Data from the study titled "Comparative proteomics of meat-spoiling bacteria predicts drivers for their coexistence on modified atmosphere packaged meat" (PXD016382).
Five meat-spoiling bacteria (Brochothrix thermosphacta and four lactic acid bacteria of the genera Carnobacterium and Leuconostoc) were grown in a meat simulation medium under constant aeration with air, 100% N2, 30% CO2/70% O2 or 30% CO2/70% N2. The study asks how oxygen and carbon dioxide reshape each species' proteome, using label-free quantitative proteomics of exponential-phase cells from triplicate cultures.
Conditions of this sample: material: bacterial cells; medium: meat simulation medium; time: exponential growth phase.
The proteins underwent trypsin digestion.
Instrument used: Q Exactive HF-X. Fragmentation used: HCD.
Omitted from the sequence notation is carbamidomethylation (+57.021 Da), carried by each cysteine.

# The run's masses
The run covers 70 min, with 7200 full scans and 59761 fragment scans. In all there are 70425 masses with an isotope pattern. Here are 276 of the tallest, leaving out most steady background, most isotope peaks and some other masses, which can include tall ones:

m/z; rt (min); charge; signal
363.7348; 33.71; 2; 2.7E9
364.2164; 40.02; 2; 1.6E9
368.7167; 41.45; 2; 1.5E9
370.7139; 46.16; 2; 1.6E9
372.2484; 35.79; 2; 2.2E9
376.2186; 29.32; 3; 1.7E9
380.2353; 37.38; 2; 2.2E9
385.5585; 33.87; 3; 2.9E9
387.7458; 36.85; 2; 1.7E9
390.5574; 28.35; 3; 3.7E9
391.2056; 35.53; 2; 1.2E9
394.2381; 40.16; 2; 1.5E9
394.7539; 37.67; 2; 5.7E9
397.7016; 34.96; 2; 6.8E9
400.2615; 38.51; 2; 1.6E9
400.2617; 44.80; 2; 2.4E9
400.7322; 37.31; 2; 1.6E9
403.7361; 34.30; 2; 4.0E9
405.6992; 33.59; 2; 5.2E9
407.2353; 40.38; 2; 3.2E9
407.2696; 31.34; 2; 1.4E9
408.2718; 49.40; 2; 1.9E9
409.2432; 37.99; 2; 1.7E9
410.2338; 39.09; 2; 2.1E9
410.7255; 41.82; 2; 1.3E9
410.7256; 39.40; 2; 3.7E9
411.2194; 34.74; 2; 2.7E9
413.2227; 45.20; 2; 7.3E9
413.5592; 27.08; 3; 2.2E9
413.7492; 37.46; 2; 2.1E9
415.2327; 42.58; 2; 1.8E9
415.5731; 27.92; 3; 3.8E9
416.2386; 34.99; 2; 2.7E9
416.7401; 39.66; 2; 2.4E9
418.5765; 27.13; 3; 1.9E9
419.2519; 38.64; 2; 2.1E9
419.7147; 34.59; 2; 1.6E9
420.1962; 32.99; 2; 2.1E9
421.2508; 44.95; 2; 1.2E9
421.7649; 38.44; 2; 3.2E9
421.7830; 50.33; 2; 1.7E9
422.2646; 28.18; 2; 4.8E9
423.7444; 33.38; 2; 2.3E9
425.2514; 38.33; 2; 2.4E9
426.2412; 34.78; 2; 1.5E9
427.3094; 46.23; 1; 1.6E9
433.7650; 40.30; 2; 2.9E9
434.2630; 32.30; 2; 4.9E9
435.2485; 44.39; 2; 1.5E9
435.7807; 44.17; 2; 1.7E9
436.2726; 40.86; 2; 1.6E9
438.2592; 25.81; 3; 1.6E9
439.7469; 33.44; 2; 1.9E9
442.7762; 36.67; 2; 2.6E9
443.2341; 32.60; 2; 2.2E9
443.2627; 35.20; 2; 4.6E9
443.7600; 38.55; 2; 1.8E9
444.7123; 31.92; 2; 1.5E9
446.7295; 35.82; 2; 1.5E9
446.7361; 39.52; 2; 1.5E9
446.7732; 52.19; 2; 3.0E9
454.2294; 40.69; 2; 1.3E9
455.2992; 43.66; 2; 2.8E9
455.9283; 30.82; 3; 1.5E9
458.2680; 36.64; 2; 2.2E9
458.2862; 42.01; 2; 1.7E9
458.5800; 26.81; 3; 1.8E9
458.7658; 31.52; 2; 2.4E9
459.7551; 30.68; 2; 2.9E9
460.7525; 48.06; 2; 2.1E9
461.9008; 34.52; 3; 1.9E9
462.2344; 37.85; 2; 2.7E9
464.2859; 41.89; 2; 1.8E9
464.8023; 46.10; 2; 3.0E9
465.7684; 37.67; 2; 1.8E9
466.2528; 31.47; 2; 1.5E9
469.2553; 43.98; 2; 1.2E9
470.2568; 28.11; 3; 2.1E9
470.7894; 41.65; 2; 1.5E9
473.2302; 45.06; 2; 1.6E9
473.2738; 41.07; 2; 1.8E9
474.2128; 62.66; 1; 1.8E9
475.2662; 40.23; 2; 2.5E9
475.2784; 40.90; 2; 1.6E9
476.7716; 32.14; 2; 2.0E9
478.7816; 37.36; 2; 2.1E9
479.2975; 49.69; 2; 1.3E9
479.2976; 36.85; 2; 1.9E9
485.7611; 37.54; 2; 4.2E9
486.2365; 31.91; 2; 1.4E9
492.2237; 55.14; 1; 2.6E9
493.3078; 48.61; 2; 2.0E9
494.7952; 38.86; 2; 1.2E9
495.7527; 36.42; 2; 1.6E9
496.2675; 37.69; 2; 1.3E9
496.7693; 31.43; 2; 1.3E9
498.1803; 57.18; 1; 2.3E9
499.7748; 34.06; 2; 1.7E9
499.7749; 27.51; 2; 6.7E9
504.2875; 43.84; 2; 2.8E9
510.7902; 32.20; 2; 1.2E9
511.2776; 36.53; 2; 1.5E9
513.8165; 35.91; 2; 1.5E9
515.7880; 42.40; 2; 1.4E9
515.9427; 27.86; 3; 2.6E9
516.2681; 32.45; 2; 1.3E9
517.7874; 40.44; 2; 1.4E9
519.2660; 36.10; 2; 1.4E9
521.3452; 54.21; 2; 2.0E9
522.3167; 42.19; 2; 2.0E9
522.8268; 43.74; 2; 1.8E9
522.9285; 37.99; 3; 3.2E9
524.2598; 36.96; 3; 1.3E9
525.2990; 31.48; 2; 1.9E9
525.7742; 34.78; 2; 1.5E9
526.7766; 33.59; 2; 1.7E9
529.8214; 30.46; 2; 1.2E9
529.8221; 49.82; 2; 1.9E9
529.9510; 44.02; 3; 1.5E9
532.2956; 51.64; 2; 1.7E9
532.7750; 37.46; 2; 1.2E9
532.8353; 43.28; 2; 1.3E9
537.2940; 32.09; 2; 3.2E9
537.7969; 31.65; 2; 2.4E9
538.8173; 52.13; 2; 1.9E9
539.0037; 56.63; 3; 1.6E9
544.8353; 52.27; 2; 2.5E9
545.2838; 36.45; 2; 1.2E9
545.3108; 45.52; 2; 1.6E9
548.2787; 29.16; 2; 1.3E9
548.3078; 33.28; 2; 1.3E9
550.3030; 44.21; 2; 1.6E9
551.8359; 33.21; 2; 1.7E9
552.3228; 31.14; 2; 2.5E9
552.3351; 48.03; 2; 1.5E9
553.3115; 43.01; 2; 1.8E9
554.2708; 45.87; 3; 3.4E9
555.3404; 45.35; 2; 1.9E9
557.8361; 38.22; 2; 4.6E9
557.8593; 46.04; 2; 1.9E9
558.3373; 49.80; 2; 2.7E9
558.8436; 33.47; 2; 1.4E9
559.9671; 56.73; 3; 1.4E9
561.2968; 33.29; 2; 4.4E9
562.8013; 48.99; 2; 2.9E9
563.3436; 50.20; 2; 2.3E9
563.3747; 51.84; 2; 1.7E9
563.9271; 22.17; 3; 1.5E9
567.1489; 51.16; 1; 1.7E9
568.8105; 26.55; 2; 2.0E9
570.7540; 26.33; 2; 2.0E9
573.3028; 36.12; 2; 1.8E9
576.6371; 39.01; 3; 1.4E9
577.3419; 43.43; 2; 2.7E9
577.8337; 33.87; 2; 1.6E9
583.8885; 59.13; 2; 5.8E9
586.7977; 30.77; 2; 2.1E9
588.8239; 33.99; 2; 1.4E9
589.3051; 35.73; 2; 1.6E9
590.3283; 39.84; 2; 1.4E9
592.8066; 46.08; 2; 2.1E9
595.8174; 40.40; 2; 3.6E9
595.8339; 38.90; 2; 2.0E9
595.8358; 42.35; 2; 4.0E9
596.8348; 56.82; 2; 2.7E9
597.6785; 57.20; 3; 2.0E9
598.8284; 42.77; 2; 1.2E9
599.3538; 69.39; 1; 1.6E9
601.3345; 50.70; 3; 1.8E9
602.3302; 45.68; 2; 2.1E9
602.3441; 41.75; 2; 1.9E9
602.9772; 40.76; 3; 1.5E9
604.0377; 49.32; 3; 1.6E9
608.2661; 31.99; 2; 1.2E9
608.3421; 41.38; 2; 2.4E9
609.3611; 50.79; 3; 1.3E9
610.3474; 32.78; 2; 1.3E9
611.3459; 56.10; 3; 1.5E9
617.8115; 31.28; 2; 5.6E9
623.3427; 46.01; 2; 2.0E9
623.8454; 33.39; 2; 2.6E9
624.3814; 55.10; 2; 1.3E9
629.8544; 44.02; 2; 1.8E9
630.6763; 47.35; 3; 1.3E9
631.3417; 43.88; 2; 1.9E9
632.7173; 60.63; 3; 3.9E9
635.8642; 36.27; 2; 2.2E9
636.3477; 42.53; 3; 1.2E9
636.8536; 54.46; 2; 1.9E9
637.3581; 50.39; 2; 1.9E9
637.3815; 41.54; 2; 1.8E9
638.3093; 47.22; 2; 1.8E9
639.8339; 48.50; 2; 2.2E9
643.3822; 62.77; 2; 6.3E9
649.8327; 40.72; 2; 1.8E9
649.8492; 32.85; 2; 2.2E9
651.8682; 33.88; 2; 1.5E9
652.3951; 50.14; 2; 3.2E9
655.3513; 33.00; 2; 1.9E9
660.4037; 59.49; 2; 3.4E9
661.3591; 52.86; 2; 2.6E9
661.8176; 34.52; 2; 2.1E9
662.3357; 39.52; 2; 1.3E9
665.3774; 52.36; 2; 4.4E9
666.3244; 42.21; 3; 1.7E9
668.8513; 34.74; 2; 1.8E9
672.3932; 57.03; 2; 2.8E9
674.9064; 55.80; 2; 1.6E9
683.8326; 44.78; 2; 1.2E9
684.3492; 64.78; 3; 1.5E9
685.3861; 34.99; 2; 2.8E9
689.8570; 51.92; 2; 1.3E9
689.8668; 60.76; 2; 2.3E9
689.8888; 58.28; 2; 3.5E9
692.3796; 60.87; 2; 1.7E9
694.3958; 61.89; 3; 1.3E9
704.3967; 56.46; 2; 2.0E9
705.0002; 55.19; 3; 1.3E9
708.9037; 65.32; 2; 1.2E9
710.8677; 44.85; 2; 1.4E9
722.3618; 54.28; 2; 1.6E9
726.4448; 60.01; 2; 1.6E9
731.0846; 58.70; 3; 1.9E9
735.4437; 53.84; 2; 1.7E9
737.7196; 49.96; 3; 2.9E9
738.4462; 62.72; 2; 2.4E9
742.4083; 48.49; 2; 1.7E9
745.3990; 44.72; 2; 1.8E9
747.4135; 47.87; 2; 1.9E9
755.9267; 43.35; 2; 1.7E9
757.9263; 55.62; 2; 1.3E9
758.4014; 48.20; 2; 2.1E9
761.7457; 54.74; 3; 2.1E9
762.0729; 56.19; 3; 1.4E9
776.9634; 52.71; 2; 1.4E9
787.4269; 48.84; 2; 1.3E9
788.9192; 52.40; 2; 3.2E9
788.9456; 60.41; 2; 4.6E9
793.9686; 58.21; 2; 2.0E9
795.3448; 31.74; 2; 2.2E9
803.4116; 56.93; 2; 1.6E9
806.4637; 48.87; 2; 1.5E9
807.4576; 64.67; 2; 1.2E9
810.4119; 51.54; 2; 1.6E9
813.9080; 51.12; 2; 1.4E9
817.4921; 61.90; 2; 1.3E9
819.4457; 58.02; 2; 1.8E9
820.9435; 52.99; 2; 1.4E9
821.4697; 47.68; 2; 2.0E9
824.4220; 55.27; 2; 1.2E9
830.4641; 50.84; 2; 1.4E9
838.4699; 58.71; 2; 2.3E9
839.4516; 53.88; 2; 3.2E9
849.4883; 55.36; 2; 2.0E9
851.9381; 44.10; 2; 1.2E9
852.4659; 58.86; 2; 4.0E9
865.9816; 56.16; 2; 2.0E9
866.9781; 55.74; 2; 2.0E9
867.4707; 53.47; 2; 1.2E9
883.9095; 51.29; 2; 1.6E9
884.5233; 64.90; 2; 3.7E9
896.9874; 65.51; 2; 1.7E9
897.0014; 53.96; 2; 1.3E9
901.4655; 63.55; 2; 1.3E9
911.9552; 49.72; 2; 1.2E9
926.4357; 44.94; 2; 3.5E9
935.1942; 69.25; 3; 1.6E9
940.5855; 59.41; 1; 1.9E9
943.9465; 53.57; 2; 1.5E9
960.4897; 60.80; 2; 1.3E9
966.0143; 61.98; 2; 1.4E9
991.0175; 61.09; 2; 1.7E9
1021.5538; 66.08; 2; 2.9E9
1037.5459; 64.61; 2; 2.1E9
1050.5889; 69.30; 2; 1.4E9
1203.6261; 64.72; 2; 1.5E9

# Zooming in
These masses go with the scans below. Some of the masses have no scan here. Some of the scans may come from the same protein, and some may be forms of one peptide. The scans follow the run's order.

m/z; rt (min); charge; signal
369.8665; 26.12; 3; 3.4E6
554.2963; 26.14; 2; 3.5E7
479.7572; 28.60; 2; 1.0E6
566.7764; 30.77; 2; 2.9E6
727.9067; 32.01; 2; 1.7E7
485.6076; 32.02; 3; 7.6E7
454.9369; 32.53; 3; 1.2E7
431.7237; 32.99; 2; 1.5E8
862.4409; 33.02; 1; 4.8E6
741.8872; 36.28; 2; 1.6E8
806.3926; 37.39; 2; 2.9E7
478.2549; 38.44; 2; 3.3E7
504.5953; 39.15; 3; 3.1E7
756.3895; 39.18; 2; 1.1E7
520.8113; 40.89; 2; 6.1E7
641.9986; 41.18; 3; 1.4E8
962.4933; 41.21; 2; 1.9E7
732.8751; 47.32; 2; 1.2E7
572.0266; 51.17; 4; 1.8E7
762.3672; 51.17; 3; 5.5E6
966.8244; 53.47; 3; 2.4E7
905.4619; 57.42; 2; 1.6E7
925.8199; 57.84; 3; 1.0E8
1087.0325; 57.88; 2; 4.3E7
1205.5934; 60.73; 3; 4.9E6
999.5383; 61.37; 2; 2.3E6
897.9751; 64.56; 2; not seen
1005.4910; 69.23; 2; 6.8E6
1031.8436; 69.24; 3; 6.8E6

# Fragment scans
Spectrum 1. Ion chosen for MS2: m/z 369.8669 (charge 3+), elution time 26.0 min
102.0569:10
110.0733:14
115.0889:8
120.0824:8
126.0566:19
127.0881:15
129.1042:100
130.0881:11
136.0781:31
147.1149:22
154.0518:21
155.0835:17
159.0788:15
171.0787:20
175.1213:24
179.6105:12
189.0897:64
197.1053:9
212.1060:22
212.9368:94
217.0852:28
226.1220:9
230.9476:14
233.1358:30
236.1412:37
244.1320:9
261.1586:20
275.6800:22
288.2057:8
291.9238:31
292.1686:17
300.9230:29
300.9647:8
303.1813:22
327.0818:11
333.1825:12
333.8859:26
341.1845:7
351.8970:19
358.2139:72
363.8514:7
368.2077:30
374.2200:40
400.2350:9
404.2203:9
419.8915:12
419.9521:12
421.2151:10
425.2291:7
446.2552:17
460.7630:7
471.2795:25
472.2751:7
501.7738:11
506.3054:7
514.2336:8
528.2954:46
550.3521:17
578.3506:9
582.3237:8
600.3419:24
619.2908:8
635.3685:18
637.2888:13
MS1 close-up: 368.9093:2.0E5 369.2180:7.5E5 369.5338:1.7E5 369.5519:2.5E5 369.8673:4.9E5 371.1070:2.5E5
Fragment assignments: 147.1149 (y1), 261.1586 (y2), 358.2139 (y3), 179.6105 (y3^2), 600.3419 (y5), 446.2552 (y7^2), 217.0852 (b2), 637.2888 (b5), 129.1042 (y1-H2O), 130.0881 (y1-NH3), 244.1320 (y2-NH3), 341.1845 (y3-NH3), 501.7738 (y8-H2O^2), 189.0897 (a2), 421.2151 (internal EYK), 102.0569 (imm. E), 136.0781 (imm. Y)
Ranking: {"SEYKELPNK": "99%"}
Protein: Alanine--tRNA ligase (alaS, A0A1D2KAI1)

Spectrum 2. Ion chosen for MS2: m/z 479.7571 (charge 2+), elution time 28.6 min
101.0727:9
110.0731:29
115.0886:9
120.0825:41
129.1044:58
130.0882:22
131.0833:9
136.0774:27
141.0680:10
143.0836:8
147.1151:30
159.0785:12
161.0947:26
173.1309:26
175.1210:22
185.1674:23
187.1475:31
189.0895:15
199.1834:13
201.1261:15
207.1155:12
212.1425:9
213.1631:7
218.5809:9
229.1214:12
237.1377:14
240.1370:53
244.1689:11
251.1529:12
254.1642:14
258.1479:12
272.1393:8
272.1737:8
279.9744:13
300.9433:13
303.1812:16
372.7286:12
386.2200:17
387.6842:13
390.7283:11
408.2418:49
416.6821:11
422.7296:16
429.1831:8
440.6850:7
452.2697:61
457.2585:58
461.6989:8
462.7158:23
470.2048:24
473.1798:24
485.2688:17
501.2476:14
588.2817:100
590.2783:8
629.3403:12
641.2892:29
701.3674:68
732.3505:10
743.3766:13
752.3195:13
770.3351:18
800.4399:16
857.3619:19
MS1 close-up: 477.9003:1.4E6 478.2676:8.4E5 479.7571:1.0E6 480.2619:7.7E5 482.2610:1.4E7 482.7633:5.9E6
Fragment assignments: 175.1210 (y1), 272.1737 (y2), 386.2200 (y3), 501.2476 (y4), 588.2817 (y5), 701.3674 (y6), 800.4399 (y7), 159.0785 (b2), 258.1479 (b3), 254.1642 (y2-H2O), 141.0680 (b2-H2O), 240.1370 (b3-H2O), 131.0833 (a2)
Ranking: {"GTVISDNPR": "99%"}
Protein: Alanine--tRNA ligase (alaS, A0A1D2KAI1)

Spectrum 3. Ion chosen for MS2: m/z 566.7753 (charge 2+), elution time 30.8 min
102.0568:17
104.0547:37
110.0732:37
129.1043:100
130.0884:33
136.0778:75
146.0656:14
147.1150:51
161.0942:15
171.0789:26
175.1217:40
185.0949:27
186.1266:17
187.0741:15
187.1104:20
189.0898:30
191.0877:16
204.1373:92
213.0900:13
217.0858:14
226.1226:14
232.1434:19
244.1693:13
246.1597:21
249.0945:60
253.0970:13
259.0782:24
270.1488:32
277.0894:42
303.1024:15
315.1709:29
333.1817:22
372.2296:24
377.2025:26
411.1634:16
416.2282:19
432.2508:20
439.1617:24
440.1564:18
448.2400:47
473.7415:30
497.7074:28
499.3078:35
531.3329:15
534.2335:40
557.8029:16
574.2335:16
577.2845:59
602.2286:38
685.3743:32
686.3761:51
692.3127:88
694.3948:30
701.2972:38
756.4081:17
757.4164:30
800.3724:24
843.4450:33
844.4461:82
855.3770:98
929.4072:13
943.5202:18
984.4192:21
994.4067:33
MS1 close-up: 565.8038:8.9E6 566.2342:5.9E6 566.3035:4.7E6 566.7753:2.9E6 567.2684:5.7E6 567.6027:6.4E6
Fragment assignments: 147.1150 (y1), 204.1373 (y2), 333.1817 (y3), 432.2508 (y4), 416.2282 (y7^2), 473.7415 (y8^2), 187.0741 (b2), 439.1617 (b4), 602.2286 (b5), 701.2972 (b6), 800.3724 (b7), 929.4072 (b8), 129.1043 (y1-H2O), 130.0884 (y1-NH3), 186.1266 (y2-H2O), 187.1104 (y2-NH3), 315.1709 (y3-H2O), 574.2335 (a5), 102.0568 (imm. E), 110.0732 (imm. H), 136.0778 (imm. Y)
Ranking: {"ADDHYVVEGK": "99%"}
Protein: Putative magnesium efflux pump (yhdP, A0A2X0RRQ0)

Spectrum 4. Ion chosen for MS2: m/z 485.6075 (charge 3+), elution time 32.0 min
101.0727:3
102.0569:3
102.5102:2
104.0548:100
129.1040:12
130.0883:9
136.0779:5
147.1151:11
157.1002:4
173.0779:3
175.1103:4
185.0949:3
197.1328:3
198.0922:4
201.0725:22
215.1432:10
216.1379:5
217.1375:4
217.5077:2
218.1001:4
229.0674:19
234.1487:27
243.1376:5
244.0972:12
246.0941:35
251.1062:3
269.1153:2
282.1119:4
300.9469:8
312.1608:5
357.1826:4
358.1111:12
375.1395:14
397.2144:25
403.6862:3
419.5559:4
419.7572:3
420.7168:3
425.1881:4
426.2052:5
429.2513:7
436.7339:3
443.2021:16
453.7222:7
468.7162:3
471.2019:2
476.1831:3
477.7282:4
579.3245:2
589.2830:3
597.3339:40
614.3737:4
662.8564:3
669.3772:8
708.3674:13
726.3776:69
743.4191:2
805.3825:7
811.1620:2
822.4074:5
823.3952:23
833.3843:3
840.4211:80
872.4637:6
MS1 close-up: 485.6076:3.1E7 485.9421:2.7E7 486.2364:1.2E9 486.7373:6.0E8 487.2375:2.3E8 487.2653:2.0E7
Fragment assignments: 147.1151 (y1), 429.2513 (y4), 614.3737 (y6), 743.4191 (y7), 872.4637 (y8), 436.7339 (y8^2), 243.1376 (b2), 129.1040 (y1-H2O), 130.0883 (y1-NH3), 726.3776 (y7-NH3), 662.8564 (y12-NH3^2), 215.1432 (a2), 101.0727 (imm. Q), 102.0569 (imm. E)
Ranking: {"LEQLVEEGKPNAK": "98%"}
Protein: Putative magnesium efflux pump (yhdP, A0A2X0RRQ0)
Another precursor seems to contribute: MNELSYSK [z=2] - 234.1487 (y2), 246.0941 (b2), 375.1395 (b3), 397.2144 (y3), 597.3339 (y5), 840.4211 (y7)

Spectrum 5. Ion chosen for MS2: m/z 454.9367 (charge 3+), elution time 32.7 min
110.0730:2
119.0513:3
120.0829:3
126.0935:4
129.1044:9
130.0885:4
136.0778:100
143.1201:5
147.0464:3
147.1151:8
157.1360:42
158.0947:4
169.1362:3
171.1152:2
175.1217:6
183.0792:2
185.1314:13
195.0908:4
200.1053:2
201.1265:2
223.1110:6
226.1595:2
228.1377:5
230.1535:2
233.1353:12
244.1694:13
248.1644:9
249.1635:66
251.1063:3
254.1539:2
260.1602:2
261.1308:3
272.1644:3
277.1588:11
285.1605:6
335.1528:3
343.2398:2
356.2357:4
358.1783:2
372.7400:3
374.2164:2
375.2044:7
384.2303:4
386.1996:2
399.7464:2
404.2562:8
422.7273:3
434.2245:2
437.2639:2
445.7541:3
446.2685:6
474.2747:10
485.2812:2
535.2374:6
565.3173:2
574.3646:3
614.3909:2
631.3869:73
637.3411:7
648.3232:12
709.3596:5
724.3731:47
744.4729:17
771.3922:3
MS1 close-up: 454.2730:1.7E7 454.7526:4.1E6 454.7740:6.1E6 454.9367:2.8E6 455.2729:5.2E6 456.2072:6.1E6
Fragment assignments: 147.1151 (y1), 244.1694 (y2), 343.2398 (y3), 614.3909 (y6), 399.7464 (y8^2), 195.0908 (b2), 565.3173 (b5), 375.2044 (b7^2), 129.1044 (y1-H2O), 130.0885 (y1-NH3), 226.1595 (y2-H2O), 110.0730 (imm. H)
Ranking: {"GHKIEPSASLVPK": "90%"}
Protein: Alanine--tRNA ligase (alaS, A0A1D2KAI1)

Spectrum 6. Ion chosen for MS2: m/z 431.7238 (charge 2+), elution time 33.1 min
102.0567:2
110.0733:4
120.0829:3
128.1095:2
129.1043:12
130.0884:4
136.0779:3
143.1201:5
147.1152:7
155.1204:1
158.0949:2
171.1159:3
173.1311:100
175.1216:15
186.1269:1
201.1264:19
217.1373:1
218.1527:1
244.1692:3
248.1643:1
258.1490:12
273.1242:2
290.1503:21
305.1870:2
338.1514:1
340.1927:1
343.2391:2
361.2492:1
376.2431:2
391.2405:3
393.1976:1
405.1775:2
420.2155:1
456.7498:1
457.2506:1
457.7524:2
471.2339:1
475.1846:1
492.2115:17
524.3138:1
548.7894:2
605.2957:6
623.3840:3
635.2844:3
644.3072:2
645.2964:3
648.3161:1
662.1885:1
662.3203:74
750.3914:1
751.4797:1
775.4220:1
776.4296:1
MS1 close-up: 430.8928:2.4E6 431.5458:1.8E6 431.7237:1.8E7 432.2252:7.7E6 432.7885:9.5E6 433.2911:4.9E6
Fragment assignments: 175.1216 (y1), 290.1503 (y2), 405.1775 (y3), 492.2115 (y4), 605.2957 (y5), 662.3203 (y6), 201.1264 (b2), 258.1490 (b3), 158.0949 (y1-NH3), 273.1242 (y2-NH3), 475.1846 (y4-NH3), 644.3072 (y6-H2O), 645.2964 (y6-NH3), 173.1311 (a2), 143.1201 (internal LG-CO), 171.1159 (internal LG)
Ranking: {"SLGLSDDR": "99%"}
Protein: Alanine--tRNA ligase (alaS, A0A1D2KAI1)

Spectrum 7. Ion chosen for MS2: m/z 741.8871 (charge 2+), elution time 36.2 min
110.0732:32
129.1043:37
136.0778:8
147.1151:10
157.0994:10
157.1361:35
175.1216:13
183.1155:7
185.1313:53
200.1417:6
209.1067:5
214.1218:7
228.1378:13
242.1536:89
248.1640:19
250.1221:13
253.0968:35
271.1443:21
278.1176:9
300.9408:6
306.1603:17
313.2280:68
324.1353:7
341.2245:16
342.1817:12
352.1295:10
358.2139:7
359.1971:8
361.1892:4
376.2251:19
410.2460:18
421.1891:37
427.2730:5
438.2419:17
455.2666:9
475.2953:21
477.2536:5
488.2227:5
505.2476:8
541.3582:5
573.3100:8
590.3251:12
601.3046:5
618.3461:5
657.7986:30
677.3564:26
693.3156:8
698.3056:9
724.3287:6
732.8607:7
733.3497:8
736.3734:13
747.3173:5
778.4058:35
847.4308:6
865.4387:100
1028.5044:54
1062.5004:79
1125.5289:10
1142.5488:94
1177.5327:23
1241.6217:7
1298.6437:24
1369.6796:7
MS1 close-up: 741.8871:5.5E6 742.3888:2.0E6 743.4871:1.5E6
Fragment assignments: 147.1151 (y1), 248.1640 (y2), 376.2251 (y3), 475.2953 (y4), 590.3251 (y5), 677.3564 (y6), 778.4058 (y7), 865.4387 (y8), 1028.5044 (y9), 1142.5488 (y10), 1241.6217 (y11), 1298.6437 (y12), 1369.6796 (y13), 185.1313 (b2), 242.1536 (b3), 341.2245 (b4), 455.2666 (b5), 129.1043 (y1-H2O), 358.2139 (y3-H2O), 359.1971 (y3-NH3), 847.4308 (y8-H2O), 1125.5289 (y10-NH3), 438.2419 (b5-NH3), 601.3046 (b6-NH3), 157.1361 (a2), 313.2280 (a4), 427.2730 (a5), 157.0994 (internal GV), 200.1417 (internal VQ-CO), 214.1218 (internal VN), 228.1378 (internal VQ), 250.1221 (internal NY-CO), 271.1443 (internal GVN), 278.1176 (internal NY), 342.1817 (internal AGVN), 136.0778 (imm. Y)
Ranking: {"IAGVNYSTSDVQTK": "99%"}
Protein: Alanine--tRNA ligase (alaS, A0A1D2KAI1)

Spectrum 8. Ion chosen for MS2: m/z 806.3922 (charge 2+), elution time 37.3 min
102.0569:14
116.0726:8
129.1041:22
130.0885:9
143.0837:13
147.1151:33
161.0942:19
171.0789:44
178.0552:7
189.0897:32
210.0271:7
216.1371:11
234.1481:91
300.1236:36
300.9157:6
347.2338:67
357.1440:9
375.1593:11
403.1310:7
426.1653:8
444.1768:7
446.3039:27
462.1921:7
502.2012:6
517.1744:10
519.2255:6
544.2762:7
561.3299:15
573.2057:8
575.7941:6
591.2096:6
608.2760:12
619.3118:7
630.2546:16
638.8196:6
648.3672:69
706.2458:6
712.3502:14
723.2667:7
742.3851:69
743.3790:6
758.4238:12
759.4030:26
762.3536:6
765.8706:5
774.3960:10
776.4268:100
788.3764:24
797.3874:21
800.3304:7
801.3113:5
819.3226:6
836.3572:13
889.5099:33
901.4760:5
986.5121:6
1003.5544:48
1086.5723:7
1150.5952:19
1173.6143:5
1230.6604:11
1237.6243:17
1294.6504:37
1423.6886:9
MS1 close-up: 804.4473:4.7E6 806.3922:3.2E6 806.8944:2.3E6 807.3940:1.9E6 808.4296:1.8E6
Fragment assignments: 147.1151 (y1), 234.1481 (y2), 347.2338 (y3), 446.3039 (y4), 561.3299 (y5), 648.3672 (y6), 776.4268 (y7), 889.5099 (y8), 1003.5544 (y9), 1150.5952 (y10), 575.7941 (y10^2), 1237.6243 (y11), 619.3118 (y11^2), 1294.6504 (y12), 1423.6886 (y13), 712.3502 (y13^2), 189.0897 (b2), 375.1593 (b4), 462.1921 (b5), 723.2667 (b7), 836.3572 (b8), 129.1041 (y1-H2O), 130.0885 (y1-NH3), 216.1371 (y2-H2O), 759.4030 (y7-NH3), 638.8196 (y12-H2O^2), 171.0789 (b2-H2O), 300.1236 (b3-H2O), 357.1440 (b4-H2O), 444.1768 (b5-H2O), 591.2096 (b6-H2O), 706.2458 (b7-NH3), 819.3226 (b8-NH3), 161.0942 (a2), 774.3960 (precursor-CH4SO^2), 797.3874 (precursor-H2O^2), 102.0569 (imm. E)
Ranking: {"STEGSM[Oxidation]NIQSDVLSK": "99%"}
Protein: Alanine--tRNA ligase (alaS, A0A1D2KAI1)

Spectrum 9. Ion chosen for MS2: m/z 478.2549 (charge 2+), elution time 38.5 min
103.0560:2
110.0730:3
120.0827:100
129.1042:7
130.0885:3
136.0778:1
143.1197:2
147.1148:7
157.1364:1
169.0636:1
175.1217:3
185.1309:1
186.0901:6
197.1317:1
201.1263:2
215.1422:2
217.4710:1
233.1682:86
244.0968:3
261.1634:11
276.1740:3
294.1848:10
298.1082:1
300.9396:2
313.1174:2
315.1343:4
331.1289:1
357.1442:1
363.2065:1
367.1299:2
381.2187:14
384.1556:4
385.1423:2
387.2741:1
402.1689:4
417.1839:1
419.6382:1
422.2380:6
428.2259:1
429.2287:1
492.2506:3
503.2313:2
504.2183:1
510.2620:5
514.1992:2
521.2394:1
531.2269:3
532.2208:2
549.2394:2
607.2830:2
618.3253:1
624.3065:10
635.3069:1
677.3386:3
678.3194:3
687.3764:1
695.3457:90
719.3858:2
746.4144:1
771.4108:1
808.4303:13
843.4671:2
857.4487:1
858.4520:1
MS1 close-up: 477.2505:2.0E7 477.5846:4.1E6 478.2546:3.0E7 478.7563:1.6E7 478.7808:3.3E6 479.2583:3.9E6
Fragment assignments: 147.1148 (y1), 294.1848 (y2), 381.2187 (y3), 510.2620 (y4), 624.3065 (y5), 695.3457 (y6), 808.4303 (y7), 261.1634 (b2), 129.1042 (y1-H2O), 130.0885 (y1-NH3), 276.1740 (y2-H2O), 363.2065 (y3-H2O), 492.2506 (y4-H2O), 607.2830 (y5-NH3), 677.3386 (y6-H2O), 678.3194 (y6-NH3), 233.1682 (a2), 157.1364 (internal IA-CO), 185.1309 (internal IA), 186.0901 (internal AN), 244.0968 (internal NE), 313.1174 (internal NES-H2O), 315.1343 (internal ANE), 331.1289 (internal NES), 402.1689 (internal ANES), 120.0827 (imm. F)
Ranking: {"FIANESFK": "99%"}
Protein: Putative magnesium efflux pump (yhdP, A0A2X0RRQ0)

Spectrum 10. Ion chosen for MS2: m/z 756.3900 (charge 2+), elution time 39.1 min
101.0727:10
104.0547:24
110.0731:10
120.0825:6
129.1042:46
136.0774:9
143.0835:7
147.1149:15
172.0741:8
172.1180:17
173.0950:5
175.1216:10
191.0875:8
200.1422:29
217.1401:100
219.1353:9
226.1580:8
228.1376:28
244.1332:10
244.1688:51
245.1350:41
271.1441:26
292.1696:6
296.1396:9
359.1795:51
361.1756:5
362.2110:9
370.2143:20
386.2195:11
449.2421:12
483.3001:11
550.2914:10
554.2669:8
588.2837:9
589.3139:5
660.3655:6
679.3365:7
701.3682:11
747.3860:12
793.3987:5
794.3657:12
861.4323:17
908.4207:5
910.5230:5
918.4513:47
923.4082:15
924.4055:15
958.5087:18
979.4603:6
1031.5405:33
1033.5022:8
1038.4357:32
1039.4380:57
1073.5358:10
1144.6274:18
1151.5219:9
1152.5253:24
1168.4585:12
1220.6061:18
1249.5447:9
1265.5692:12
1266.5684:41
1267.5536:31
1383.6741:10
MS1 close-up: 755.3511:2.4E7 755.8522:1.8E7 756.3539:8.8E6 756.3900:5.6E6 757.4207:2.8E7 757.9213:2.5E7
Against scan 2, the neutral mass is about 553.27 Da heavier. Recurring here: that scan's y1, y3, y5 and y6.
Fragment assignments: 175.1216 (y1), 386.2195 (y3), 588.2837 (y5), 701.3682 (y6), 958.5087 (y9), 1073.5358 (y10), 1220.6061 (y11), 1383.6741 (y12), 292.1696 (b2), 554.2669 (b4), 793.3987 (b7-H2O), 747.3860 (precursor-H2O^2), 120.0825 (imm. F), 136.0774 (imm. Y)
Ranking: {"KYFDGTVISDNPR": "90%"}
Protein: Alanine--tRNA ligase (alaS, A0A1D2KAI1)
Another precursor seems to contribute: MLNLDEDETSSQK [z=2] - 147.1149 (y1), 245.1350 (b2), 359.1795 (b3), 362.2110 (y3), 449.2421 (y4), 550.2914 (y5), 679.3365 (y6), 794.3657 (y7), 923.4082 (y8), 1038.4357 (y9), 1151.5219 (y10), 1265.5692 (y11)

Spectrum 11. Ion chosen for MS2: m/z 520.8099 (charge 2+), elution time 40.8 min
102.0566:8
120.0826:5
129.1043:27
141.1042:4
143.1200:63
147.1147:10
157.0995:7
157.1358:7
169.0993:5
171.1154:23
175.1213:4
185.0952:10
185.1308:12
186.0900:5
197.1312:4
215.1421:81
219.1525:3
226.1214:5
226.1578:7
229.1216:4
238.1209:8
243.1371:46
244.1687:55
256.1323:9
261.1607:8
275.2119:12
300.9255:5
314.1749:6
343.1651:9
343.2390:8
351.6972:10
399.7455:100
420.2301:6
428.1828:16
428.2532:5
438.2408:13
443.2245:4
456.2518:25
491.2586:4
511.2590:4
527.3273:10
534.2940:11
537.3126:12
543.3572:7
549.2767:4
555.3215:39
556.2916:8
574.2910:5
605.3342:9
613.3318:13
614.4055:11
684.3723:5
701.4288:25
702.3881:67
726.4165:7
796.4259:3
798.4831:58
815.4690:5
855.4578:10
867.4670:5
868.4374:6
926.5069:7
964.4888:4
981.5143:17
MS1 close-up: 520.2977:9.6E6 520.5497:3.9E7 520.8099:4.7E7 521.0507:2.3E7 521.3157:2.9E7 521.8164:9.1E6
Relative to scan 5, this peptide measures about 322.18 Da lighter. Shared peaks include that scan's y1, y2, y3 and y8^2. Moved by the same mass: that scan's b5 to 243.1371 (b2 here).
Fragment assignments: 147.1147 (y1), 244.1687 (y2), 343.2390 (y3), 543.3572 (y5), 701.4288 (y7), 798.4831 (y8), 399.7455 (y8^2), 243.1371 (b2), 129.1043 (y1-H2O), 226.1578 (y2-H2O), 215.1421 (a2), 238.1209 (internal PSA-H2O), 256.1323 (internal PSA), 343.1651 (internal PSAS), 456.2518 (internal PSASL), 555.3215 (internal PSASLV), 102.0566 (imm. E)
Ranking: {"IEPSASLVPK": "99%"}
Protein: Alanine--tRNA ligase (alaS, A0A1D2KAI1)

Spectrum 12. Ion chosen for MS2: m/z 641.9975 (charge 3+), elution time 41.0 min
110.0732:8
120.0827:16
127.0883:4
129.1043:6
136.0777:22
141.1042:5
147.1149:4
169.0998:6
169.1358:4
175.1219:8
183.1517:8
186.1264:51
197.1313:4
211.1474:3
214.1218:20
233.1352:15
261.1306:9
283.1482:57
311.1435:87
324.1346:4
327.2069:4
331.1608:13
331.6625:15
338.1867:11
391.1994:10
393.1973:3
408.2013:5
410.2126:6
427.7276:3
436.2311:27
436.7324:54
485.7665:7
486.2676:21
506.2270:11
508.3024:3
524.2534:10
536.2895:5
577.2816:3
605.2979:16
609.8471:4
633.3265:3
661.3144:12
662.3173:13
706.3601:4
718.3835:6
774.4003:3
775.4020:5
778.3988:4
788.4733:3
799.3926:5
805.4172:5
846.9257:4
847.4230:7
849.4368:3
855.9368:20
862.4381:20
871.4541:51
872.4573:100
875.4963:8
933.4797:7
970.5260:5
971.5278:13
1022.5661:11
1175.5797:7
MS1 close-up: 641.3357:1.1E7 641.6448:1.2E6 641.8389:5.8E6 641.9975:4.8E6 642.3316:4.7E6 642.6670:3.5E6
Fragment assignments: 175.1219 (y1), 391.1994 (y3), 506.2270 (y4), 605.2979 (y5), 718.3835 (y6), 805.4172 (y7), 862.4381 (y8), 933.4797 (y9), 1175.5797 (y11), 706.3601 (y13^2), 799.3926 (y15^2), 855.9368 (y16^2), 214.1218 (b2), 327.2069 (b3), 846.9257 (y16-H2O^2), 847.4230 (y16-NH3^2), 186.1264 (a2), 324.1346 (internal GEH), 110.0732 (imm. H)
Ranking: {"NVLGEHVNQAGSLVDSER": "99%"}
Protein: Alanine--tRNA ligase (alaS, A0A1D2KAI1)
Another precursor seems to contribute: YFVPIHGEYR [z=2] - 311.1435 (b2), 338.1867 (y2), 410.2126 (b3), 524.2534 (y4), 661.3144 (y5), 774.4003 (y6), 871.4541 (y7), 970.5260 (y8)

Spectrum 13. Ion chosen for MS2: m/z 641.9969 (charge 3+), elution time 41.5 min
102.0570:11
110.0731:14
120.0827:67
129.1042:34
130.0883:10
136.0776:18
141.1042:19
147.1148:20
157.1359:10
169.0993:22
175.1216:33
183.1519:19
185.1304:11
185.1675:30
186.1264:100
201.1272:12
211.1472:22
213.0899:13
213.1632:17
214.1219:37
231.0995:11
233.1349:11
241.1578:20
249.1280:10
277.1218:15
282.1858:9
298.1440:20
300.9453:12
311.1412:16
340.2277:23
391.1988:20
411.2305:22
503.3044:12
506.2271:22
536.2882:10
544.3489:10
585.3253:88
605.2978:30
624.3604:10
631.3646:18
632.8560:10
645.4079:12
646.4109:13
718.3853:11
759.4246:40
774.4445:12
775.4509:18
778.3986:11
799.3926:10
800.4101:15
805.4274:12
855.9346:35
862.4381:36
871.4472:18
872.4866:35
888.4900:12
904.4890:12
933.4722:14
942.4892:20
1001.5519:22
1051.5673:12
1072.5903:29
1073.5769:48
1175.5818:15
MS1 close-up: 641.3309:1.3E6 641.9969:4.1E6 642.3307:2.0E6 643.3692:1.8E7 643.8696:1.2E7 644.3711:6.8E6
Same precursor as scan 12 and at about the same time. Shared peaks include that scan's y4, y5, y6, y8, y9, y11, y15^2 and y16^2.
Fragment assignments: 175.1216 (y1), 391.1988 (y3), 506.2271 (y4), 605.2978 (y5), 718.3853 (y6), 862.4381 (y8), 933.4722 (y9), 1175.5818 (y11), 799.3926 (y15^2), 855.9346 (y16^2), 214.1219 (b2), 186.1264 (a2), 102.0570 (imm. E), 110.0731 (imm. H)
Ranking: {"NVLGEHVNQAGSLVDSER": "99%"}
Protein: Alanine--tRNA ligase (alaS, A0A1D2KAI1)
Another precursor seems to contribute: LPAEIQQASGIR [z=2] - 211.1472 (b2), 282.1858 (b3), 411.2305 (b4), 503.3044 (y5), 631.3646 (y6), 759.4246 (y7), 1001.5519 (y9), 1072.5903 (y10)

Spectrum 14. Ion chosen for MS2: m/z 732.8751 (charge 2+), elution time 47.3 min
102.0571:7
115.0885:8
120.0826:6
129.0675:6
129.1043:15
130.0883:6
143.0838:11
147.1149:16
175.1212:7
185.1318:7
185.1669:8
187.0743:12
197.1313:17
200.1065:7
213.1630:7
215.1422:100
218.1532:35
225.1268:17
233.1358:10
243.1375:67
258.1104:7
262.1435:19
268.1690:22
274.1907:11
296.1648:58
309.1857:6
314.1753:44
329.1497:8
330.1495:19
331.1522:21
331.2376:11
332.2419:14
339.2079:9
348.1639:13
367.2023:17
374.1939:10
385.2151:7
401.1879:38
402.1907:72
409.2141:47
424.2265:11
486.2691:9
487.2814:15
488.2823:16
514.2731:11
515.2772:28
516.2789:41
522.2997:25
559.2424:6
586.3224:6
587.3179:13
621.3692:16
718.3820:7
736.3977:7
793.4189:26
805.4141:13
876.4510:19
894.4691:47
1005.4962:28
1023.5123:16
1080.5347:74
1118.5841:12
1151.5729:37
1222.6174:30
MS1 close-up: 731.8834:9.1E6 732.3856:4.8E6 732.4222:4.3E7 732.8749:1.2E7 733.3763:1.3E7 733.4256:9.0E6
Fragment assignments: 147.1149 (y1), 262.1435 (y2), 409.2141 (y3), 522.2997 (y4), 621.3692 (y5), 736.3977 (y6), 793.4189 (y7), 894.4691 (y8), 1023.5123 (y9), 1080.5347 (y10), 1151.5729 (y11), 1222.6174 (y12), 243.1375 (b2), 314.1753 (b3), 385.2151 (b4), 129.1043 (y1-H2O), 130.0883 (y1-NH3), 718.3820 (y6-H2O), 876.4510 (y8-H2O), 1005.4962 (y9-H2O), 225.1268 (b2-H2O), 296.1648 (b3-H2O), 367.2023 (b4-H2O), 424.2265 (b5-H2O), 102.0571 (a1), 215.1422 (a2), 115.0885 (internal AA-CO), 129.0675 (internal AG), 143.0838 (internal AA), 185.1318 (internal LA), 185.1669 (internal VI-CO), 187.0743 (internal GE), 200.1065 (internal AAG), 213.1630 (internal VI), 258.1104 (internal AGE), 329.1497 (internal AAGE), 120.0826 (imm. F)
Ranking: {"ELAAGETGDVIFDK": "99%"}
Protein: Alanine--tRNA ligase (alaS, A0A1D2KAI1)

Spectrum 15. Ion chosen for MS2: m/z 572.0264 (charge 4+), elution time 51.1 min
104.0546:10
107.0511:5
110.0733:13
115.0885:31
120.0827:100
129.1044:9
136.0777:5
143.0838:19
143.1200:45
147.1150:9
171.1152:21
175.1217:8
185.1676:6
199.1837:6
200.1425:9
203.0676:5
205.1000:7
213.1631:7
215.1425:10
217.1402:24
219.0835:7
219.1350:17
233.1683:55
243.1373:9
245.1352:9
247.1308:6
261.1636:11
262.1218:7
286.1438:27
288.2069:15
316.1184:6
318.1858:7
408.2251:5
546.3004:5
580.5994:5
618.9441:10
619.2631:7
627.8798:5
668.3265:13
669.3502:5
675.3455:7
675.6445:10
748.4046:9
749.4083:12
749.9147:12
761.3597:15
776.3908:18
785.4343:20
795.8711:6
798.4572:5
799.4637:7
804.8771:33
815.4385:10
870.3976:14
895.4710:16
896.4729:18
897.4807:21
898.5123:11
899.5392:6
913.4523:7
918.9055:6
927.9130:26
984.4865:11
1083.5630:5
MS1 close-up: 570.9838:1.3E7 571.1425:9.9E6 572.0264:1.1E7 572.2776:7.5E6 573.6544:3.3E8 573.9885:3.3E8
Fragment assignments: 175.1217 (y1), 288.2069 (y2), 675.3455 (y5), 776.3908 (y6), 913.4523 (y7), 984.4865 (y8), 1083.5630 (y9), 668.3265 (y11^2), 761.3597 (y13^2), 804.8771 (y14^2), 927.9130 (y16^2), 618.9441 (y16^3), 675.6445 (y18^3), 261.1636 (b2), 318.1858 (b3), 546.3004 (b5), 870.3976 (b16^2), 580.5994 (b16^3), 795.8711 (y14-H2O^2), 918.9055 (y16-H2O^2), 233.1683 (a2), 143.1200 (internal GL-CO), 171.1152 (internal GL), 205.1000 (internal FG), 215.1425 (internal EL-CO), 219.0835 (internal MS), 243.1373 (internal EL), 286.1438 (internal GLD), 104.0546 (imm. M), 110.0733 (imm. H), 120.0827 (imm. F)
Ranking: {"LFGLDMSGEHDVAHTEEELR": "99%"}
Protein: Putative magnesium efflux pump (yhdP, A0A2X0RRQ0)

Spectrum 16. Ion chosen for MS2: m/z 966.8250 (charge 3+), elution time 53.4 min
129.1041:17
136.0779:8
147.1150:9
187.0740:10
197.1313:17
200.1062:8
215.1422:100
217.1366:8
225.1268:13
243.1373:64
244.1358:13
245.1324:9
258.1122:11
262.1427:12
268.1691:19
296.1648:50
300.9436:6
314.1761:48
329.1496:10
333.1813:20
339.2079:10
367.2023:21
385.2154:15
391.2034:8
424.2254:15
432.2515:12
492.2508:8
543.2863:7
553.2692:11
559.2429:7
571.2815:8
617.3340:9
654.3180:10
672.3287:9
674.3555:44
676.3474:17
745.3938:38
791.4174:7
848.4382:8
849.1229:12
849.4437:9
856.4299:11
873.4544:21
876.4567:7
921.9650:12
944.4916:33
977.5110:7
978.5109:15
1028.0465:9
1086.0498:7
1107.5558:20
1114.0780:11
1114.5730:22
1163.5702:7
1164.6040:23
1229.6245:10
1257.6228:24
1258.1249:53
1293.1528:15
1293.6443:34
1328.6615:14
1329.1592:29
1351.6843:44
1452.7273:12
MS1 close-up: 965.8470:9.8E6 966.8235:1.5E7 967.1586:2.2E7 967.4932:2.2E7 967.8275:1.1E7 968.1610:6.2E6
Against scan 14, this peptide measures about 1433.72 Da heavier. Shared peaks include scan 14's b2, b3, b4, y1 and y2.
Fragment assignments: 147.1150 (y1), 262.1427 (y2), 333.1813 (y3), 432.2515 (y4), 617.3340 (y6), 674.3555 (y7), 745.3938 (y8), 873.4544 (y9), 944.4916 (y10), 1107.5558 (y11), 1351.6843 (y13), 676.3474 (y13^2), 1452.7273 (y14), 848.4382 (y16^2), 921.9650 (y17^2), 978.5109 (y18^2), 1028.0465 (y19^2), 1114.0780 (y21^2), 1164.6040 (y22^2), 1257.6228 (y24^2), 1293.1528 (y25^2), 1328.6615 (y26^2), 243.1373 (b2), 314.1761 (b3), 385.2154 (b4), 571.2815 (b6), 672.3287 (b7), 129.1041 (y1-H2O), 244.1358 (y2-H2O), 543.2863 (y5-NH3), 856.4299 (y9-NH3), 225.1268 (b2-H2O), 296.1648 (b3-H2O), 367.2023 (b4-H2O), 424.2254 (b5-H2O), 553.2692 (b6-H2O), 654.3180 (b7-H2O), 215.1422 (a2), 187.0740 (internal GE), 200.1062 (internal AQ), 217.1366 (internal PF-CO), 245.1324 (internal PF), 258.1122 (internal AGE), 329.1496 (internal AAGE), 391.2034 (internal FDK), 492.2508 (internal FDKT), 136.0779 (imm. Y), 1114.5730 (y21^2 iso1), 1258.1249 (y24^2 iso1), 1293.6443 (y25^2 iso1), 1329.1592 (y26^2 iso1)
Ranking: {"ELAAGETGDVIFDKTPFYAQAGGQVADK": "99%"}
Protein: Alanine--tRNA ligase (alaS, A0A1D2KAI1)

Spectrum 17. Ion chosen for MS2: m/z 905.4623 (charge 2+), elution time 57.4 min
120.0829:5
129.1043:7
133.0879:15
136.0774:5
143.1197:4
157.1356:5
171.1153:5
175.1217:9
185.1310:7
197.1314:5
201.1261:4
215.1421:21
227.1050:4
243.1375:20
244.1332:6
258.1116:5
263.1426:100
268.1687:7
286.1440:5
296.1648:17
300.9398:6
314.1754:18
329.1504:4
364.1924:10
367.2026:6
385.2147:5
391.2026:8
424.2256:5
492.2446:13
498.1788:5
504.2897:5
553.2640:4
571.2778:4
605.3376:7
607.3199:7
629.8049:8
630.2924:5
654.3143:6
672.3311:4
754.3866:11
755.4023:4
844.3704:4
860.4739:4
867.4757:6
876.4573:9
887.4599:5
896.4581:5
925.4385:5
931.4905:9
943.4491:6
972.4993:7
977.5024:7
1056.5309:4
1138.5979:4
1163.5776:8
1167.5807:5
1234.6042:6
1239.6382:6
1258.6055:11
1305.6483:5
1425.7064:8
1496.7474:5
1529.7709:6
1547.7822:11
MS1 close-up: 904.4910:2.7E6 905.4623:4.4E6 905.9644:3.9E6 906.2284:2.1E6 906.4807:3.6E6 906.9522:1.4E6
Relative to scan 14, this peptide measures about 345.17 Da heavier. Recurring here: scan 14's b2, b3 and b4. Moved by the same mass: scan 14's y2 to 607.3199 (y5 here), y3 to 754.3866 (y6 here), y4 to 867.4757 (y7 here), y7 to 1138.5979 (y10 here), y8 to 1239.6382 (y11 here).
Fragment assignments: 263.1426 (y2), 364.1924 (y3), 607.3199 (y5), 754.3866 (y6), 867.4757 (y7), 1138.5979 (y10), 1239.6382 (y11), 1425.7064 (y13), 1496.7474 (y14), 243.1375 (b2), 314.1754 (b3), 385.2147 (b4), 571.2778 (b6), 672.3311 (b7), 844.3704 (b9), 943.4491 (b10), 1056.5309 (b11), 1547.7822 (b15), 296.1648 (b3-H2O), 367.2026 (b4-H2O), 424.2256 (b5-H2O), 553.2640 (b6-H2O), 654.3143 (b7-H2O), 925.4385 (b10-H2O), 1529.7709 (b15-H2O), 215.1421 (a2), 896.4581 (precursor-H2O^2), 157.1356 (internal LA-CO), 185.1310 (internal LA), 244.1332 (internal DK), 258.1116 (internal AGE), 329.1504 (internal AAGE), 391.2026 (internal FDK), 504.2897 (internal IFDK), 120.0829 (imm. F)
Ranking: {"ELAAGETGDVIFDKTPF": "99%"}
Protein: Alanine--tRNA ligase (alaS, A0A1D2KAI1)

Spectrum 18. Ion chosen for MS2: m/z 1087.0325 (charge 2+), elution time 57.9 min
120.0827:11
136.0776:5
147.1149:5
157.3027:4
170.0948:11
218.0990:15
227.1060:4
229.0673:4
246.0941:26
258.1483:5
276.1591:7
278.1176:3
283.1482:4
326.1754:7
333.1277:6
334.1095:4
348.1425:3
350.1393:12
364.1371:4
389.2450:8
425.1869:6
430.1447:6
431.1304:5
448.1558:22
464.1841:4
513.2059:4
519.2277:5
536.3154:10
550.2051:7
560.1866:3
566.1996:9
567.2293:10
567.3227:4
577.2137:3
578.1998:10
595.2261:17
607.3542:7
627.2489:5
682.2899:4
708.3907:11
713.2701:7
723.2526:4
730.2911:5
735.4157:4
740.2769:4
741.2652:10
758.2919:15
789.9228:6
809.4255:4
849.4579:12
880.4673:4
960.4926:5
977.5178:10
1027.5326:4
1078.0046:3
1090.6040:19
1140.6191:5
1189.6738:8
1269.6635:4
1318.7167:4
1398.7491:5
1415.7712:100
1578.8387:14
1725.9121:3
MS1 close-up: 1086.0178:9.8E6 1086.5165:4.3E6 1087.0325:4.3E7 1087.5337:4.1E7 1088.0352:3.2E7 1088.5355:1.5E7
Fragment assignments: 147.1149 (y1), 276.1591 (y2), 389.2450 (y3), 536.3154 (y4), 607.3542 (y5), 735.4157 (y6), 849.4579 (y7), 977.5178 (y8), 1090.6040 (y9), 1189.6738 (y10), 1318.7167 (y11), 1415.7712 (y12), 708.3907 (y12^2), 1578.8387 (y13), 789.9228 (y13^2), 1725.9121 (y14), 246.0941 (b2), 333.1277 (b3), 448.1558 (b4), 595.2261 (b5), 758.2919 (b6), 258.1483 (y2-H2O), 960.4926 (y8-NH3), 1398.7491 (y12-NH3), 229.0673 (b2-NH3), 430.1447 (b4-H2O), 431.1304 (b4-NH3), 577.2137 (b5-H2O), 578.1998 (b5-NH3), 740.2769 (b6-H2O), 741.2652 (b6-NH3), 218.0990 (a2), 567.2293 (a5), 227.1060 (internal PE), 326.1754 (internal PEV), 334.1095 (internal MSD), 350.1393 (internal SDF), 513.2059 (internal SDFY), 567.3227 (internal PEVLQ), 120.0827 (imm. F), 136.0776 (imm. Y)
Ranking: {"NMSDFYPEVLQNQAFIEK": "99%"}
Protein: Alanine--tRNA ligase (alaS, A0A1D2KAI1)

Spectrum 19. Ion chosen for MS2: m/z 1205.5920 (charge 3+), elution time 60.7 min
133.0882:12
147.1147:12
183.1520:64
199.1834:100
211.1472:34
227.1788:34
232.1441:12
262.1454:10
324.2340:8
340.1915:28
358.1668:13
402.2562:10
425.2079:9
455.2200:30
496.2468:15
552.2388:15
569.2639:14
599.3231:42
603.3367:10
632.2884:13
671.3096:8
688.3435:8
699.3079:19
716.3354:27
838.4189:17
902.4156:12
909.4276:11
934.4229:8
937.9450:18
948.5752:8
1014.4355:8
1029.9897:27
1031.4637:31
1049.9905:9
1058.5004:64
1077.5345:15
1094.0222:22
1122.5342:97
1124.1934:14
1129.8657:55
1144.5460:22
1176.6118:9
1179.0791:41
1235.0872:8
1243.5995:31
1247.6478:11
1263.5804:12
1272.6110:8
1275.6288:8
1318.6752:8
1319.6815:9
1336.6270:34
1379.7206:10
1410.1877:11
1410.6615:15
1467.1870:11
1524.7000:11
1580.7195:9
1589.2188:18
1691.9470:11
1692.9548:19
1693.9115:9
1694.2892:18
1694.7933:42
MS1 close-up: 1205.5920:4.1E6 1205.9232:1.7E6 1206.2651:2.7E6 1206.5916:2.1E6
Fragment assignments: 147.1147 (y1), 262.1454 (y2), 425.2079 (y3), 496.2468 (y4), 838.4189 (y7), 1263.5804 (y10), 632.2884 (y10^2), 909.4276 (y15^2), 937.9450 (y16^2), 1029.9897 (y18^2), 1058.5004 (y19^2), 1094.0222 (y20^2), 1122.5342 (y21^2), 1179.0791 (y22^2), 1243.5995 (y23^2), 1336.6270 (y24^2), 1410.1877 (y25^2), 1467.1870 (y26^2), 1524.7000 (y27^2), 1589.2188 (y28^2), 1694.2892 (y30^2), 1129.8657 (y30^3), 227.1788 (b2), 324.2340 (b3), 1049.9905 (y19-NH3^2), 1235.0872 (y23-NH3^2), 1580.7195 (y28-NH3^2), 199.1834 (a2), 183.1520 (internal IP-CO), 211.1472 (internal IP), 340.1915 (internal PIE), 358.1668 (internal IED), 455.2200 (internal PIED), 569.2639 (internal PIEDN), 716.3354 (internal PIEDNF), 1694.7933 (y30^2 iso1)
Ranking: {"IIPIEDNFWEIGAGPSGPNTEIFYDRGEAYDK selected as M+1": "99%"}
Protein: Alanine--tRNA ligase (alaS, A0A1D2KAI1)

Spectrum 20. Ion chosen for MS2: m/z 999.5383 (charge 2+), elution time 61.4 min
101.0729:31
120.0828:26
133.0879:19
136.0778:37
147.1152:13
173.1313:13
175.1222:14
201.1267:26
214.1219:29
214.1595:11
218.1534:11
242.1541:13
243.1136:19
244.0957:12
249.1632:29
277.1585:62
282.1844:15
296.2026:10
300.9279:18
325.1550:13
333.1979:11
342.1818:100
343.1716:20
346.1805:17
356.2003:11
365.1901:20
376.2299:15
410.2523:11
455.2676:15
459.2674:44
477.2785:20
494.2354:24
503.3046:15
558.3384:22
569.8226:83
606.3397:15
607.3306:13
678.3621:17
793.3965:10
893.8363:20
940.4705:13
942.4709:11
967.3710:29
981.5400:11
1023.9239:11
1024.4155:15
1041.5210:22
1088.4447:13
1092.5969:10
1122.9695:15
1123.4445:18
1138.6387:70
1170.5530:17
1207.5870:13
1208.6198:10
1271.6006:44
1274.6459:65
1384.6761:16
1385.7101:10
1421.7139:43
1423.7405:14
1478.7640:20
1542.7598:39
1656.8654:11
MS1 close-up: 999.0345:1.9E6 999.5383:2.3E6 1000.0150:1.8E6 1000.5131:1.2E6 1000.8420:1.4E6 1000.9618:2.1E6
Fragment assignments: 147.1152 (y1), 333.1979 (y2), 503.3046 (y4), 1274.6459 (y11), 1421.7139 (y12), 277.1585 (b2), 376.2299 (b3), 477.2785 (b4), 459.2674 (b4-H2O), 558.3384 (b5-H2O), 249.1632 (a2), 120.0828 (imm. F), 136.0778 (imm. Y)
Ranking: {"LYVTVFPEDTESIAVWK selected as M+1": "99%"}
Protein: Alanine--tRNA ligase (alaS, A0A1D2KAI1)

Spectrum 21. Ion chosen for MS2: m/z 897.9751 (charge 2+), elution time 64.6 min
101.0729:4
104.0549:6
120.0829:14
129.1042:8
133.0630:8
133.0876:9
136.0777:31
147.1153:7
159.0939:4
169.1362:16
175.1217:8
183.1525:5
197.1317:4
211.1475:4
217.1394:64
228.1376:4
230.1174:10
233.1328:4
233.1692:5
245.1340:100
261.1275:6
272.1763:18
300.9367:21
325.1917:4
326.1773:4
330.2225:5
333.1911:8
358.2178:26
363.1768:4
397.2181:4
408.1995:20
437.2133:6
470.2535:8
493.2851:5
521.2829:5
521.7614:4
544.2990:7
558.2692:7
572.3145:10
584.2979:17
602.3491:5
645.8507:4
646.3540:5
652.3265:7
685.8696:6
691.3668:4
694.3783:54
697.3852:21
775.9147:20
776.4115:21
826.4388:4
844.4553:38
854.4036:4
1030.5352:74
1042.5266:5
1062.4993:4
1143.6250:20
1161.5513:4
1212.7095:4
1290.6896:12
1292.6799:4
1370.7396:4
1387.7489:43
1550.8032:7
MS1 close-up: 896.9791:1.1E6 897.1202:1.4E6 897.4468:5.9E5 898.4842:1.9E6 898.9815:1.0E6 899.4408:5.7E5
Fragment assignments: 175.1217 (y1), 333.1911 (y3), 470.2535 (y4), 584.2979 (y5), 697.3852 (y6), 844.4553 (y7), 1030.5352 (y8), 1143.6250 (y9), 572.3145 (y9^2), 1290.6896 (y10), 645.8507 (y10^2), 1387.7489 (y11), 694.3783 (y11^2), 1550.8032 (y12), 775.9147 (y12^2), 245.1340 (b2), 408.1995 (b3), 652.3265 (b5), 826.4388 (y7-H2O), 685.8696 (y11-NH3^2), 217.1394 (a2), 228.1376 (internal LN), 233.1328 (internal YP-CO), 261.1275 (internal YP), 358.2178 (internal PFI), 521.2829 (internal YPFI), 544.2990 (internal PFIW), 691.3668 (internal PFIWF), 104.0549 (imm. M), 120.0829 (imm. F), 136.0777 (imm. Y), 159.0939 (imm. W), 646.3540 (y10^2 iso1), 776.4115 (y12^2 iso1)
Ranking: {"IMYPFIWFLNHSAR": "99%"}
Protein: Putative magnesium efflux pump (yhdP, A0A2X0RRQ0)

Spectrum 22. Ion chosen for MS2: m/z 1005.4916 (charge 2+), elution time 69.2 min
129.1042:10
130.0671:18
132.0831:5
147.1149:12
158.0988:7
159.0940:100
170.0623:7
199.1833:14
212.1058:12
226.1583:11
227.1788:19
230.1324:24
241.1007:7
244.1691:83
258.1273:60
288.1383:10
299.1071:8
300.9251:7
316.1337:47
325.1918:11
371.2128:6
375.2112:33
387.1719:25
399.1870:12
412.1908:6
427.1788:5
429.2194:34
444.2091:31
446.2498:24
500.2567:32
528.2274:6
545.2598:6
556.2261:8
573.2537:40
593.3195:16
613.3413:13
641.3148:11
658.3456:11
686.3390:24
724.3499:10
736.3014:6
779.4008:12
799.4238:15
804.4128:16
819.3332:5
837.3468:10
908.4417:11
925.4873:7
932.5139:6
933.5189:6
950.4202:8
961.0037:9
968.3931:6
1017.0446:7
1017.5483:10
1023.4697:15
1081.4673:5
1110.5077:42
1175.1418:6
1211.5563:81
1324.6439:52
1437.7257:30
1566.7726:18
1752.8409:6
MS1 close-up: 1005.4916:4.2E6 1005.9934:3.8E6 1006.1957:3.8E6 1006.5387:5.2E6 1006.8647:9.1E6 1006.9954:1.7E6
Fragment assignments: 147.1149 (y1), 244.1691 (y2), 375.2112 (y3), 446.2498 (y4), 593.3195 (y5), 779.4008 (y6), 908.4417 (y7), 1023.4697 (y8), 1110.5077 (y9), 1211.5563 (y10), 1324.6439 (y11), 1437.7257 (y12), 1566.7726 (y13), 1752.8409 (y14), 258.1273 (b2), 444.2091 (b3), 573.2537 (b4), 686.3390 (b5), 799.4238 (b6), 129.1042 (y1-H2O), 226.1583 (y2-H2O), 429.2194 (y4-NH3), 230.1324 (a2), 545.2598 (a4), 658.3456 (a5), 199.1833 (internal LL-CO), 227.1788 (internal LL), 288.1383 (internal WE-CO), 316.1337 (internal WE), 387.1719 (internal AWE), 500.2567 (internal AWEL), 159.0940 (imm. W)
Ranking: {"WAWELLTSDEWFAMPK": "99%"}
Protein: Alanine--tRNA ligase (alaS, A0A1D2KAI1)

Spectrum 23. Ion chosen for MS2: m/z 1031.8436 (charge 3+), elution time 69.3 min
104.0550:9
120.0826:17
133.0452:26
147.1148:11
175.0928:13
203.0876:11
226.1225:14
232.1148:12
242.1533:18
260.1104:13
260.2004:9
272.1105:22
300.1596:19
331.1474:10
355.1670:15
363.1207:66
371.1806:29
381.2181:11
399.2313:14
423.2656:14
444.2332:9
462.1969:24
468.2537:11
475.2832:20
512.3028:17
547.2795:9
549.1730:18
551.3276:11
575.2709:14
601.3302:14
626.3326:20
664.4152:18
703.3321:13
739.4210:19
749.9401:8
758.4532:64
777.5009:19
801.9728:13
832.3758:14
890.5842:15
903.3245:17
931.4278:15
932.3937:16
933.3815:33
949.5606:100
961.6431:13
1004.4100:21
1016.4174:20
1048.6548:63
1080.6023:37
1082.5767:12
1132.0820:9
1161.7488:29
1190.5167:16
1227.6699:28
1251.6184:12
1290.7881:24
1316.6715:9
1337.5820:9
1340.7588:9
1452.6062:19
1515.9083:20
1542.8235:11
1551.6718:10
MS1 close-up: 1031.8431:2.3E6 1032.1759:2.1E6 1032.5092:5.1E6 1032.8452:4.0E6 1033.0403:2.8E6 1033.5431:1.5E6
Fragment assignments: 147.1148 (y1), 626.3326 (y5), 739.4210 (y6), 949.5606 (y8), 475.2832 (y8^2), 1080.6023 (y9), 1227.6699 (y10), 1340.7588 (y11), 1542.8235 (y13), 1316.6715 (y22^2), 203.0876 (b2), 363.1207 (b3), 575.2709 (b5), 703.3321 (b6), 832.3758 (b7), 1251.6184 (y21-NH3^2), 175.0928 (a2), 547.2795 (a5), 331.1474 (internal ACV), 444.2332 (internal ACVL), 104.0550 (imm. M), 120.0826 (imm. F), 133.0452 (imm. C(cam))
Ranking: {"MACVLQEVETNFESDLFMPIINHVEK": "99%"}
Protein: Alanine--tRNA ligase (alaS, A0A1D2KAI1)

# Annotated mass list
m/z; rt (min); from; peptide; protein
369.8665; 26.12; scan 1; SEYKELPNK; alaS
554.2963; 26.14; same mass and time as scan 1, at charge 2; SEYKELPNK; alaS
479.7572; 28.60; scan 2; GTVISDNPR; alaS
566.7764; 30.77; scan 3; ADDHYVVEGK; yhdP
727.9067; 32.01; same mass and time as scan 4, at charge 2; LEQLVEEGKPNAK; yhdP
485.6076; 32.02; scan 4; LEQLVEEGKPNAK; yhdP
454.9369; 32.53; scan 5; GHKIEPSASLVPK; alaS
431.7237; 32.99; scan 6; SLGLSDDR; alaS
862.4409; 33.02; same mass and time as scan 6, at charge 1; SLGLSDDR; alaS
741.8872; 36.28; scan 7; IAGVNYSTSDVQTK; alaS
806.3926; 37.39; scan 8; STEGSM[Oxidation]NIQSDVLSK; alaS
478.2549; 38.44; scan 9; FIANESFK; yhdP
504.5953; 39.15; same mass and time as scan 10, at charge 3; KYFDGTVISDNPR; alaS
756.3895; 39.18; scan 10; KYFDGTVISDNPR; alaS
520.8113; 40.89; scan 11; IEPSASLVPK; alaS
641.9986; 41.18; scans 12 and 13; NVLGEHVNQAGSLVDSER; alaS
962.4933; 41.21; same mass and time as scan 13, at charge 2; NVLGEHVNQAGSLVDSER; alaS
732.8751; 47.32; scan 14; ELAAGETGDVIFDK; alaS
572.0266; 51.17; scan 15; LFGLDMSGEHDVAHTEEELR; yhdP
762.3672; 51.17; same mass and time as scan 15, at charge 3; LFGLDMSGEHDVAHTEEELR; yhdP
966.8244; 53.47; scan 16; ELAAGETGDVIFDKTPFYAQAGGQVADK; alaS
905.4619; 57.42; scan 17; ELAAGETGDVIFDKTPF; alaS
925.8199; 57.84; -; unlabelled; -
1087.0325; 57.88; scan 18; NMSDFYPEVLQNQAFIEK; alaS
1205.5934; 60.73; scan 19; IIPIEDNFWEIGAGPSGPNTEIFYDRGEAYDK selected as M+1; alaS
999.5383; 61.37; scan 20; LYVTVFPEDTESIAVWK selected as M+1; alaS
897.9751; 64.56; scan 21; IMYPFIWFLNHSAR; yhdP
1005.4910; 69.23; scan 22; WAWELLTSDEWFAMPK; alaS
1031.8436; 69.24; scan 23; MACVLQEVETNFESDLFMPIINHVEK; alaS

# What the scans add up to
- Scans 1, 2, 5, 6, 7, 8, 10, 11, 12, 13, 14, 16, 17, 18, 19, 20, 22 and 23: 17 peptides of Alanine--tRNA ligase (alaS, A0A1D2KAI1). These scans cover residues 21-33, 50-62, 107-122, 125-181, 218-226, 237-276, 339-356, 442-456, 487-514 and 582-599 of its 881 residues.
- Scans 3, 4, 9, 15 and 21: 5 peptides of Putative magnesium efflux pump (yhdP, A0A2X0RRQ0). These scans cover residues 33-45, 147-160, 165-192 and 356-365 of its 440 residues.